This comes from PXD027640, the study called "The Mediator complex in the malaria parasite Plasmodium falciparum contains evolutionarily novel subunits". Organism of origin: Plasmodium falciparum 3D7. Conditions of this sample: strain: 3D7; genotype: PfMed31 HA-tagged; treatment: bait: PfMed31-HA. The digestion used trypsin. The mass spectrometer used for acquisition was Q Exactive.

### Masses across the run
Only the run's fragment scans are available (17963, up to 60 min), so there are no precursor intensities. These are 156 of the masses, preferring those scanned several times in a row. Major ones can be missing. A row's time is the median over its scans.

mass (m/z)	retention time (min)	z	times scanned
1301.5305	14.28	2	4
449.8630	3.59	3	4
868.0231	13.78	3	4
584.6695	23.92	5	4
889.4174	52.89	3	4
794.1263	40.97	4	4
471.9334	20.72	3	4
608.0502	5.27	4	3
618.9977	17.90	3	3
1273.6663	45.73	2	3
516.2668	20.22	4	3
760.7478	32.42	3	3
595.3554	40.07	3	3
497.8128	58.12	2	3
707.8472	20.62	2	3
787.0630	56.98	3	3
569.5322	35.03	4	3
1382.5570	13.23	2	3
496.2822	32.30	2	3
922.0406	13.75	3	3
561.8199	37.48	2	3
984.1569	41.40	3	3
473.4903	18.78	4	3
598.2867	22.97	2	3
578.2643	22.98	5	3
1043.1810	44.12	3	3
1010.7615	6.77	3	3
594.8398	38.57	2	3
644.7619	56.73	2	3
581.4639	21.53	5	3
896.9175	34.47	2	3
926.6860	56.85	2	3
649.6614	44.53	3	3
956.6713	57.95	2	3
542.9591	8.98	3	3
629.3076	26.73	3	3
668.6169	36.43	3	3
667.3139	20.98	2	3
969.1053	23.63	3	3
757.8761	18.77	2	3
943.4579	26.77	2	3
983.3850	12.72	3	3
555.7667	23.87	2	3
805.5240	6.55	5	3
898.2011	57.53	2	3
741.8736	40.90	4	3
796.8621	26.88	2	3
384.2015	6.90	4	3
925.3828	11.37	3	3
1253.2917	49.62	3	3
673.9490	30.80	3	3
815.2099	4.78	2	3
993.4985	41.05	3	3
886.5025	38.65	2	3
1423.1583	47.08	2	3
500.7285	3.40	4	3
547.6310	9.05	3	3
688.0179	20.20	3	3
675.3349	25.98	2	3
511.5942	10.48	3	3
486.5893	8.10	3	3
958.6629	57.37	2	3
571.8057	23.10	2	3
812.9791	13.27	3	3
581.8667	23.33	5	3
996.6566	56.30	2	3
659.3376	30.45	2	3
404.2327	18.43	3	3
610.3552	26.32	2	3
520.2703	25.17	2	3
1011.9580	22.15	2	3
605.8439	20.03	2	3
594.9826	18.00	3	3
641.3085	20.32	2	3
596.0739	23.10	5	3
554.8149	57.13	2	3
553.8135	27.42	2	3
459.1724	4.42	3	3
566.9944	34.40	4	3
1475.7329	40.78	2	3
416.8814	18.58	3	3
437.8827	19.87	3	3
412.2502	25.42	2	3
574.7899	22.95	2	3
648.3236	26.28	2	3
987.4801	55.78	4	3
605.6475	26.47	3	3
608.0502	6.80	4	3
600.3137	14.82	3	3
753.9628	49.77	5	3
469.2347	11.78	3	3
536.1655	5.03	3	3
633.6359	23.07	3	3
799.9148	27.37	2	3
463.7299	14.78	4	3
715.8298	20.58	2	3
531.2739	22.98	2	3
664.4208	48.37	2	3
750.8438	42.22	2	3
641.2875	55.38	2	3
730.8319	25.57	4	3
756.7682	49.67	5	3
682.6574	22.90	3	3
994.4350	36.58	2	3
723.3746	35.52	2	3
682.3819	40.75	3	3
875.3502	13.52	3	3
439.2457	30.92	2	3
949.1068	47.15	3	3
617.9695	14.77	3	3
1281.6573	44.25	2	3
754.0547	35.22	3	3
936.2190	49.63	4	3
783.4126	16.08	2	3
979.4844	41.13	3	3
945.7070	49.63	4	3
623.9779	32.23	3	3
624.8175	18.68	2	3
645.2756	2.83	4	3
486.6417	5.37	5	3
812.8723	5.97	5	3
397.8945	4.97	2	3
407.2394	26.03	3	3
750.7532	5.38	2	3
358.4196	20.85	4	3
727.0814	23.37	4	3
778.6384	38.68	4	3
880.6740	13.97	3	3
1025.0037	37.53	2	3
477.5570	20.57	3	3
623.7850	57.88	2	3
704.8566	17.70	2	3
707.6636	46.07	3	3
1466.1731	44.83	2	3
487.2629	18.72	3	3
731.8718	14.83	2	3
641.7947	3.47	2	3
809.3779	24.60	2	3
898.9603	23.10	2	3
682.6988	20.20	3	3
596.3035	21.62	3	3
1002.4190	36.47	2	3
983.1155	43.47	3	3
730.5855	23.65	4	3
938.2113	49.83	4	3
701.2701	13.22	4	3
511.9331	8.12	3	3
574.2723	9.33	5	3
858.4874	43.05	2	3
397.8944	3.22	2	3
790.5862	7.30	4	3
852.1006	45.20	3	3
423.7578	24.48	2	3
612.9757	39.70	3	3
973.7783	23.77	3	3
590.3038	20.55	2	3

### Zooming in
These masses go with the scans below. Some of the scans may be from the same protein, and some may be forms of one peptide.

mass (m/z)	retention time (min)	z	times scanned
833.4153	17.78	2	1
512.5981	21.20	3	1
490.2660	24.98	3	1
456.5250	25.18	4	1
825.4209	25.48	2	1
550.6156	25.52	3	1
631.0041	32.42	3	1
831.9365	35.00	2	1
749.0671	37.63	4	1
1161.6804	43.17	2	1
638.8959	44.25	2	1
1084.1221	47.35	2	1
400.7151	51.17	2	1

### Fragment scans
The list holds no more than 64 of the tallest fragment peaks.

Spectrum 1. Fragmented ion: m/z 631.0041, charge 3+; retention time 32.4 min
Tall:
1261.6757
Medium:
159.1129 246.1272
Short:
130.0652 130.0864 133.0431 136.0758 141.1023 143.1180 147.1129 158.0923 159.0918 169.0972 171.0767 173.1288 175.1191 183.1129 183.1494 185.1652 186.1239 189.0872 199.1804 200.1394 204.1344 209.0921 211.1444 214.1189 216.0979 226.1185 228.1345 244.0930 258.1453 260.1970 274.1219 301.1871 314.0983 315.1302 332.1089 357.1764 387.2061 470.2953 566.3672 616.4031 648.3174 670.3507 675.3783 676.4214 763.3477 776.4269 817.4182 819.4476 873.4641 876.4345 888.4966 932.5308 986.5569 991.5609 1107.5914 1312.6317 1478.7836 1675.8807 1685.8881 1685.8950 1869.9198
Best candidate: NKNEALFMNNVIDKIK (very likely)
From: 60S ribosomal protein L6, putative (PF3D7_1338200, A0A5K1K8V8)
Interpreted peaks:
147.1129: y1
130.0864: y1-17
616.4031: y5
226.1185: b2-17
670.3507: b6
260.1970: y2
817.4182: b7

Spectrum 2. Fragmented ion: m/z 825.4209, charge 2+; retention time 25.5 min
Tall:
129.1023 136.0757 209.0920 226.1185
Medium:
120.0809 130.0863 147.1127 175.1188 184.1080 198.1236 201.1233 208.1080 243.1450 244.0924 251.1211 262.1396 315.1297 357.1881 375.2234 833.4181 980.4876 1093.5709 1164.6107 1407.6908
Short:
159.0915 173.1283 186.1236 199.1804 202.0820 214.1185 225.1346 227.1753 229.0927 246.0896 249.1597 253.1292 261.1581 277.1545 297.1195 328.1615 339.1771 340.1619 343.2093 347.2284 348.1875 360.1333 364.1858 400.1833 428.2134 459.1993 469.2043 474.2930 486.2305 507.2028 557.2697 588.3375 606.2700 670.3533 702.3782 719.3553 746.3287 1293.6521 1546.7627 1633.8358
Best candidate: NKNEALFMNNVIDK (near certain)
From: 60S ribosomal protein L6, putative (PF3D7_1338200, A0A5K1K8V8)
Interpreted peaks:
129.1023: y1-18
226.1185: b2-17
262.1396: y2
147.1127: y1
243.1450: b2
980.4876: y8
375.2234: y3
130.0863: y1-17
120.0809: imm(F)
315.1297: internal NEA
1093.5709: y9
833.4181: y7
1164.6107: y10
357.1881: b3
244.0924: internal NE
1407.6908: y12
1293.6521: y11
340.1619: b3-17
328.1615: internal NNV
702.3782: y6
229.0927: internal NN
225.1346: b2-18
428.2134: internal NEAL
670.3533: b6
474.2930: y4
360.1333: internal MNN
588.3375: y5
459.1993: internal MNNV
246.0896: internal MN
486.2305: b4
469.2043: b4-17
557.2697: b5
214.1185: internal NV
507.2028: internal FMNN
339.1771: b3-18
297.1195: internal NEA-18
186.1236: internal NV-28
261.1581: internal LF

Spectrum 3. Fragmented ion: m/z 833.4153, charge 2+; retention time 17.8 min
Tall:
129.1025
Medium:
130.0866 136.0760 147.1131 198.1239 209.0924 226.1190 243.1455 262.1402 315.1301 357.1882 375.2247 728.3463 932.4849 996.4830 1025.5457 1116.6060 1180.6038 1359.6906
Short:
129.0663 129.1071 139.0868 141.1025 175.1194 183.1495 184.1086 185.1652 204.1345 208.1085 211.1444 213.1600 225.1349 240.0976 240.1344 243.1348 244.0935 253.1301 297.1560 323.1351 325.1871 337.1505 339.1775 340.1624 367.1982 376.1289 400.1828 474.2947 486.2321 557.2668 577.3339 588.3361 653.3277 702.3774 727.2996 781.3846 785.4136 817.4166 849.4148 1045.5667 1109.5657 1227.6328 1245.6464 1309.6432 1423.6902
Against scan 2, the neutral mass is about 15.99 Da heavier. Shared peaks include that scan's b4, b5, y1, y2, y3, y4, y5 and y6. Moved by the same mass: scan 2's y7 to 849.4148, y8 to 996.4830, y9 to 1109.5657, y10 to 1180.6038, y11 to 1309.6432.
Best candidate: NKNEALFM[+15.9949]NNVIDK (near certain)
From: 60S ribosomal protein L6, putative (PF3D7_1338200, A0A5K1K8V8)
Interpreted peaks:
129.1025: y1-18
226.1190: b2-17
262.1402: y2
243.1455: b2
147.1131: y1
996.4830: y8
375.2247: y3
932.4849: y8-64
1359.6906: y12-64
315.1301: internal NEA
130.0866: y1-17
1180.6038: y10
357.1882: b3
1116.6060: y10-64
1045.5667: y9-64
185.1652: internal VI-28
1309.6432: y11
244.0935: internal NE
702.3774: y6
1423.6902: y12
340.1624: b3-17
213.1600: internal VI
1245.6464: y11-64
1109.5657: y9
849.4148: y7
785.4136: y7-64
486.2321: b4
557.2668: b5
474.2947: y4
225.1349: b2-18
588.3361: y5
817.4166: b7
376.1289: internal M[+15.9949]NN
653.3277: b6-17
339.1775: b3-18

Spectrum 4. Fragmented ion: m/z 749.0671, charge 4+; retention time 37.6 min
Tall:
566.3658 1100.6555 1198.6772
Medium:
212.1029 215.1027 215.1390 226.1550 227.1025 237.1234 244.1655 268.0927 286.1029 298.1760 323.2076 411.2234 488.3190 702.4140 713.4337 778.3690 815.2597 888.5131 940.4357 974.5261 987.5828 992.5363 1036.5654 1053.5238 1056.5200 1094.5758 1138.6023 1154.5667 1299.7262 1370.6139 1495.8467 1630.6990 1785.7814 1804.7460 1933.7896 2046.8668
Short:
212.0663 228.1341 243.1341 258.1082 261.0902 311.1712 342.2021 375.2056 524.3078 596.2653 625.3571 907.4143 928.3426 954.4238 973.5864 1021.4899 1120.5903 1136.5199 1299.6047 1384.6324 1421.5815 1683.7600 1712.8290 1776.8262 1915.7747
Best candidate: NNNDNMELLEC[+57.0215]M[+15.9949]EAYDKDC[+57.0215]SRPMK (likely); else NNNDNM[+15.9949]ELLEC[+57.0215]MEAYDKDC[+57.0215]SRPMK (long shot)
Too few site-determining ions to place the modification firmly.
From: AP2 domain transcription factor AP2-I (PF3D7_1007700, Q8IJW6)
Interpreted peaks under the best match:
778.3690: y6
815.2597: b7-17
1370.6139: y11
1021.4899: y8
1136.5199: y9
375.2056: y3
212.0663: b2-17
928.3426: b8-17

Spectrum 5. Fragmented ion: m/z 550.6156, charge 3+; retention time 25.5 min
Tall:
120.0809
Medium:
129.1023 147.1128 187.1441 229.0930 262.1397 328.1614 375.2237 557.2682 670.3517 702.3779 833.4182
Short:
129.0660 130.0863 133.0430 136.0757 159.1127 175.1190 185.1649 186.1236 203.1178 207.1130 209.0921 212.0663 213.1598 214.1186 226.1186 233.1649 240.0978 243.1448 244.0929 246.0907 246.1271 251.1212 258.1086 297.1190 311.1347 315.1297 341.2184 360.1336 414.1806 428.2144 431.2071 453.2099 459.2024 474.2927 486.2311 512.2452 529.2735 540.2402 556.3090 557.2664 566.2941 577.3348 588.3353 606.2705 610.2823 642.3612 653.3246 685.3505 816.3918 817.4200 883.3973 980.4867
The same neutral mass as scan 2, in a different charge state and at about the same time. Shared peaks include that scan's y1, y2, y3, y4, y5, y6, y7 and y8.
Best candidate: NKNEALFMNNVIDK (near certain)
From: 60S ribosomal protein L6, putative (PF3D7_1338200, A0A5K1K8V8)
Interpreted peaks:
120.0809: imm(F)
702.3779: y6
833.4182: y7
129.1023: y1-18
262.1397: y2
557.2682: b5
670.3517: b6
375.2237: y3
328.1614: internal NNV
229.0930: internal NN
147.1128: y1
980.4867: y8
315.1297: internal NEA
486.2311: b4
360.1336: internal MNN
243.1448: b2
226.1186: b2-17
246.0907: internal MN
459.2024: internal MNNV
244.0929: internal NE
185.1649: internal VI-28
130.0863: y1-17
540.2402: b5-17
588.3353: y5
817.4200: b7
474.2927: y4
653.3246: b6-17
685.3505: y6-17
186.1236: internal NV-28
428.2144: internal NEAL
214.1186: internal NV
529.2735: a5
213.1598: internal VI
816.3918: y7-17
297.1190: internal NEA-18
642.3612: a6

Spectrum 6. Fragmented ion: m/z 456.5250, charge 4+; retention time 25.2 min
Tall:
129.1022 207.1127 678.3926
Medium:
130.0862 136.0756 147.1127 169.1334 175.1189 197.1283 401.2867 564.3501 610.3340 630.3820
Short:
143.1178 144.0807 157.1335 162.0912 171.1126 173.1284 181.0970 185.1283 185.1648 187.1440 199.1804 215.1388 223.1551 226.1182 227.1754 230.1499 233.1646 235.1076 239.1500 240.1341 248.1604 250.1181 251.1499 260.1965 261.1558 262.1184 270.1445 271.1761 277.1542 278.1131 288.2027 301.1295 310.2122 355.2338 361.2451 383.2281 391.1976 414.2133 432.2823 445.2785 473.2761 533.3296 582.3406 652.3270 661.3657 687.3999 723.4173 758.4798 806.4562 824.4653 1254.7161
Best candidate: PVLYHLTLQKPTAITK (near certain)
From: Splicing factor 3B subunit 3, putative (PF3D7_1234800, Q8I574)
Interpreted peaks:
129.1022: y1-18
136.0756: imm(Y)
169.1334: a2
630.3820: y6
147.1127: y1
610.3340: b5
130.0862: y1-17
197.1283: b2
248.1604: y2
310.2122: b3
270.1445: internal PTA
414.2133: internal LYH
445.2785: a4
824.4653: b7
383.2281: internal PTAI
533.3296: y5
432.2823: y4
582.3406: a5
230.1499: y2-18
687.3999: b12-18^2+
473.2761: b4
723.4173: b6
806.4562: b7-18
361.2451: y3
758.4798: y7

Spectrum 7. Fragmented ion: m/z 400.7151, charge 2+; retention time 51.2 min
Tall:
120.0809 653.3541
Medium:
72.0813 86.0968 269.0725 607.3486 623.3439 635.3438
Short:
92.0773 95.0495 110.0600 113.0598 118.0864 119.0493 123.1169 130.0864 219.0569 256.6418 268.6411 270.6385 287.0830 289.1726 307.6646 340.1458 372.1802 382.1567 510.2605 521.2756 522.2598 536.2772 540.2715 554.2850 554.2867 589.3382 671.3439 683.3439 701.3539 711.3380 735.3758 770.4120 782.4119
Best candidate: none found

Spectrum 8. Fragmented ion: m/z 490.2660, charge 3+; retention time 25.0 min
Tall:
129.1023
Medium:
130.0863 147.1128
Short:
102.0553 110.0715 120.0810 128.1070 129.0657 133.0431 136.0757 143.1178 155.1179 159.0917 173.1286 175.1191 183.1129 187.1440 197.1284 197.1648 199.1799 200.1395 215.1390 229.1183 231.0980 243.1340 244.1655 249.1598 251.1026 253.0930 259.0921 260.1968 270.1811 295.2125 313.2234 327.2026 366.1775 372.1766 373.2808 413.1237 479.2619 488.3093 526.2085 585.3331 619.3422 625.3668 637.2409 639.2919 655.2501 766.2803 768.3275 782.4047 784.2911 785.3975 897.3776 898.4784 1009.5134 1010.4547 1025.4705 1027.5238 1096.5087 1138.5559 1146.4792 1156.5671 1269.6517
Best candidate: AKLEELC[+57.0215]HDLLK (near certain)
From: Heat shock protein 70 (PF3D7_1134000, Q8II24)
Interpreted peaks:
129.1023: y1-18
147.1128: y1
130.0863: y1-17
110.0715: imm(H)
200.1395: b2
785.3975: y6
625.3668: y5
260.1968: y2
183.1129: b2-17
1027.5238: y8
898.4784: y7
372.1766: internal LEE
526.2085: internal LC[+57.0215]HD
133.0431: imm(C(cam))
1156.5671: y9
488.3093: y4
102.0553: imm(E)
1138.5559: y9-18
413.1237: internal C[+57.0215]HD
1096.5087: b9
1269.6517: y10
1009.5134: y8-18
373.2808: y3
187.1440: y3^2+
366.1775: internal HDL
313.2234: b3
295.2125: b3-18
479.2619: internal HDLL

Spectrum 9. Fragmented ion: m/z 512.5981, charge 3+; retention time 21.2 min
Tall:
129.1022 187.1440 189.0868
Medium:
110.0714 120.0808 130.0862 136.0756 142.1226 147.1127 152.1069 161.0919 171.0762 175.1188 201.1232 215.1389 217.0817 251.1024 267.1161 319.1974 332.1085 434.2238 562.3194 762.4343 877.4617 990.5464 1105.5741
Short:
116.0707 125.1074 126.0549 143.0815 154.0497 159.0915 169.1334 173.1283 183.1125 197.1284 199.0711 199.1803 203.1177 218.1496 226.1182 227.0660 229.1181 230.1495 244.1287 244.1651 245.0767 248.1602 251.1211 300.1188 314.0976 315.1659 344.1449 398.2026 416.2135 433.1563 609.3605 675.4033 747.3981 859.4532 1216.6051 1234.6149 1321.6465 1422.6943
Best candidate: LTSEDLDSIKDATK (near certain)
From: Heat shock protein 70 (PF3D7_1134000, Q8II24)
Interpreted peaks:
129.1022: y1-18
187.1440: a2
147.1127: y1
332.1085: internal SED
877.4617: y8
1105.5741: y10
130.0862: y1-17
762.4343: y7
215.1389: b2
562.3194: y5
990.5464: y9
434.2238: y4
319.1974: y3
248.1602: y2
1321.6465: y12
197.1284: b2-18
1234.6149: y11
675.4033: y6
433.1563: internal TSED
416.2135: y4-18
314.0976: internal SED-18
116.0707: y2-17^2+
1216.6051: y11-18
1422.6943: y13
315.1659: internal KDA
859.4532: y8-18
230.1495: y2-18
344.1449: internal DLD

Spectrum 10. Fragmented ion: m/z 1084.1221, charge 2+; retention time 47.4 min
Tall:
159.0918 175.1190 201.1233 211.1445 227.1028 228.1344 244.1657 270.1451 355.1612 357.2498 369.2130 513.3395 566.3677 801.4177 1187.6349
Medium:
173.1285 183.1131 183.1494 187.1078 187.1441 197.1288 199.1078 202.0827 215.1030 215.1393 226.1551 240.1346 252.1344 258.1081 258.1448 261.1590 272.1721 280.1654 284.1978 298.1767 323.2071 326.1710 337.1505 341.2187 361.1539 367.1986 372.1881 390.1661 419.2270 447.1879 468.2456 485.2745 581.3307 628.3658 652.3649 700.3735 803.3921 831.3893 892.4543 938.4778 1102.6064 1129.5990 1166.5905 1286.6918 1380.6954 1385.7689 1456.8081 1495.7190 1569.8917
Best candidate: ILNSGLLAVVGPYEIN[+0.9840]GVPLK (near certain)
From: 60S ribosomal protein L6, putative (PF3D7_1338200, A0A5K1K8V8)
Interpreted peaks:
357.2498: y3
1187.6349: y11
513.3395: y5
447.1879: internal GPYE
390.1661: internal PYE
1286.6918: y12
468.2456: b5-17
628.3658: y6
581.3307: b6-17
1385.7689: y13
1456.8081: y14
485.2745: b5
323.2071: b3-18
341.2187: b3
284.1978: internal GLL
1569.8917: y15
240.1346: internal SGL-18
372.1881: internal LNSG
258.1448: internal SGL

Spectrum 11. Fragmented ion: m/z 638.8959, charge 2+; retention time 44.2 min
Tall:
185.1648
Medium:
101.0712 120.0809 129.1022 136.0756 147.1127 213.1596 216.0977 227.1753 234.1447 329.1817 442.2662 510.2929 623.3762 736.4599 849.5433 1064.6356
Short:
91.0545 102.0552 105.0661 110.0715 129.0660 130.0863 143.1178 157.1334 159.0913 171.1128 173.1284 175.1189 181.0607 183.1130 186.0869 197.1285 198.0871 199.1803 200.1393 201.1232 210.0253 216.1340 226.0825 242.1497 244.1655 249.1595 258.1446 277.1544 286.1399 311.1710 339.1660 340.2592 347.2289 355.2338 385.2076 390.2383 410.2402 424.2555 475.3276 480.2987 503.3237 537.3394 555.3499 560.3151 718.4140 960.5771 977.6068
Best candidate: VLSQILIYLSK (near certain)
From: Eukaryotic translation initiation factor 3 subunit L (PF3D7_0612100, C6KSW5)
Interpreted peaks:
185.1648: a2
129.1022: y1-18
216.0977: internal SQ
213.1596: b2
136.0756: imm(Y)
329.1817: internal LSQ
510.2929: y4
234.1447: y2
736.4599: y6
1064.6356: y9
442.2662: internal LSQI
849.5433: y7
101.0712: imm(Q)
227.1753: internal IL
147.1127: y1
623.3762: y5
347.2289: y3
390.2383: internal LIY
201.1232: internal LS
130.0863: y1-17
277.1544: internal IY
199.1803: internal IL-28
249.1595: internal IY-28
311.1710: internal LSQ-18
503.3237: internal ILIY
216.1340: y2-18
173.1284: internal LS-28
340.2592: internal ILI
242.1497: internal QI
355.2338: internal QIL
198.0871: internal SQ-18
410.2402: b4-18
960.5771: y8-17
183.1130: internal LS-18
480.2987: y8-18^2+
977.6068: y8

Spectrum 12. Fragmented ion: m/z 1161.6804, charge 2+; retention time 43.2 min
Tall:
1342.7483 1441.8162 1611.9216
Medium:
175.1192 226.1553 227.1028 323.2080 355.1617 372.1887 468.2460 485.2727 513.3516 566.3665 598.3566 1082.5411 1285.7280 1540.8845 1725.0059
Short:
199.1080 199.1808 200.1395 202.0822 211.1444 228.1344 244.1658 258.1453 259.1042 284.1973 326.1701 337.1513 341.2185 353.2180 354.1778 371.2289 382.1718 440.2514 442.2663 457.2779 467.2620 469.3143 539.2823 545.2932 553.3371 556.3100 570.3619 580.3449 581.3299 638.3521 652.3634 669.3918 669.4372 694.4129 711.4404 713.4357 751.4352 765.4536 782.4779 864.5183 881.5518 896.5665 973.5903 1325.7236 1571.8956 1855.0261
Compared with scan 10, this peptide measures about 155.12 Da heavier. Shared peaks include that scan's b3 and b5. Shifted by that mass: scan 10's y11 to 1342.7483 (y12 here), y12 to 1441.8162 (y13 here), y13 to 1540.8845 (y14 here), y14 to 1611.9216 (y15 here), y15 to 1725.0059 (y16 here).
Best candidate: ILNSGLLAVVGPYEINGVPLKR (near certain)
From: 60S ribosomal protein L6, putative (PF3D7_1338200, A0A5K1K8V8)
Interpreted peaks:
1342.7483: y12
1441.8162: y13
1611.9216: y15
1540.8845: y14
1285.7280: y11
513.3516: y4
323.2080: b3-18
1725.0059: y16
485.2727: b5
372.1887: internal LNSG
468.2460: b5-17
598.3566: b6
175.1192: y1
581.3299: b6-17
896.5665: y8
765.4536: b8-17
258.1453: internal SGL
259.1042: internal NSG
782.4779: b8
570.3619: a6
341.2185: b3
199.1808: a2
202.0822: internal NS
694.4129: b7-17
1325.7236: y12-17
669.4372: y6
284.1973: internal GLL
228.1344: internal LN
353.2180: internal VVGP
881.5518: b9
371.2289: internal SGLL
580.3449: b6-18
200.1395: internal LN-28
457.2779: a5
467.2620: b5-18
711.4404: b7
864.5183: b9-17
211.1444: internal PL

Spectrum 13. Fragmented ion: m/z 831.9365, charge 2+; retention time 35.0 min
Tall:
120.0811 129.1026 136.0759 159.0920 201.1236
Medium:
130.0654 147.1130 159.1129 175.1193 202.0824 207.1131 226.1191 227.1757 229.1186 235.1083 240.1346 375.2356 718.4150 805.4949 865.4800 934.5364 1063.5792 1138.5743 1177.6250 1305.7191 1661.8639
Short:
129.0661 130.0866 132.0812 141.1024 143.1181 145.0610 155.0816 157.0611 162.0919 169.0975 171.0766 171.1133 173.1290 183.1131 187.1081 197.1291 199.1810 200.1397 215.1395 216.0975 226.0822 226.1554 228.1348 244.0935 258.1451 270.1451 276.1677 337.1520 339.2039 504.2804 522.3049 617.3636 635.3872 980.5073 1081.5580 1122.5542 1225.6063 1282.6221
Best candidate: DLEKNEEGILFVTR (near certain)
From: Eukaryotic translation initiation factor 3 subunit L (PF3D7_0612100, C6KSW5)
Interpreted peaks:
120.0811: imm(F)
201.1236: a2
1177.6250: y10
175.1193: y1
1063.5792: y9
1305.7191: y11
229.1186: b2
805.4949: y7
934.5364: y8
375.2356: y3
635.3872: y5
276.1677: y2
522.3049: y4

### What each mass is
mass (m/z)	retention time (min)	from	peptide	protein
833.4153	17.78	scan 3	NKNEALFM[+15.9949]NNVIDK	60S ribosomal protein L6, putative (A0A5K1K8V8)
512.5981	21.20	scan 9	LTSEDLDSIKDATK	Heat shock protein 70 (Q8II24)
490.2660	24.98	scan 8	AKLEELC[+57.0215]HDLLK	Heat shock protein 70 (Q8II24)
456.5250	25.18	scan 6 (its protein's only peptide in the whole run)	PVLYHLTLQKPTAITK	Splicing factor 3B subunit 3, putative (Q8I574) (rests on one peptide)
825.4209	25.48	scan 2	NKNEALFMNNVIDK	60S ribosomal protein L6, putative (A0A5K1K8V8)
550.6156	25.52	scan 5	NKNEALFMNNVIDK	60S ribosomal protein L6, putative (A0A5K1K8V8)
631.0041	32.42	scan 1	NKNEALFMNNVIDKIK	60S ribosomal protein L6, putative (A0A5K1K8V8)
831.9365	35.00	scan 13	DLEKNEEGILFVTR	Eukaryotic translation initiation factor 3 subunit L (C6KSW5)
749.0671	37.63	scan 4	NNNDNMELLEC[+57.0215]M[+15.9949]EAYDKDC[+57.0215]SRPMK (site uncertain)	AP2 domain transcription factor AP2-I (Q8IJW6)
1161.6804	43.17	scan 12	ILNSGLLAVVGPYEINGVPLKR	60S ribosomal protein L6, putative (A0A5K1K8V8)
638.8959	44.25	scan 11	VLSQILIYLSK	Eukaryotic translation initiation factor 3 subunit L (C6KSW5)
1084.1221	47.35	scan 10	ILNSGLLAVVGPYEIN[+0.9840]GVPLK	60S ribosomal protein L6, putative (A0A5K1K8V8)
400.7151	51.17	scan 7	unknown	-

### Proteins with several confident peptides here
- Scans 1, 2, 3, 5, 10 and 12: 4 peptides of 60S ribosomal protein L6, putative (PF3D7_1338200, A0A5K1K8V8). These scans cover residues 77-98 and 152-167 of its 221 residues.
- Scans 8 and 9: 2 peptides of Heat shock protein 70 (PF3D7_1134000, Q8II24). These scans cover residues 337-348 and 610-623 of its 663 residues.
- Scans 11 and 13: 2 peptides of Eukaryotic translation initiation factor 3 subunit L (PF3D7_0612100, C6KSW5). These scans cover residues 166-179 and 297-307 of its 656 residues.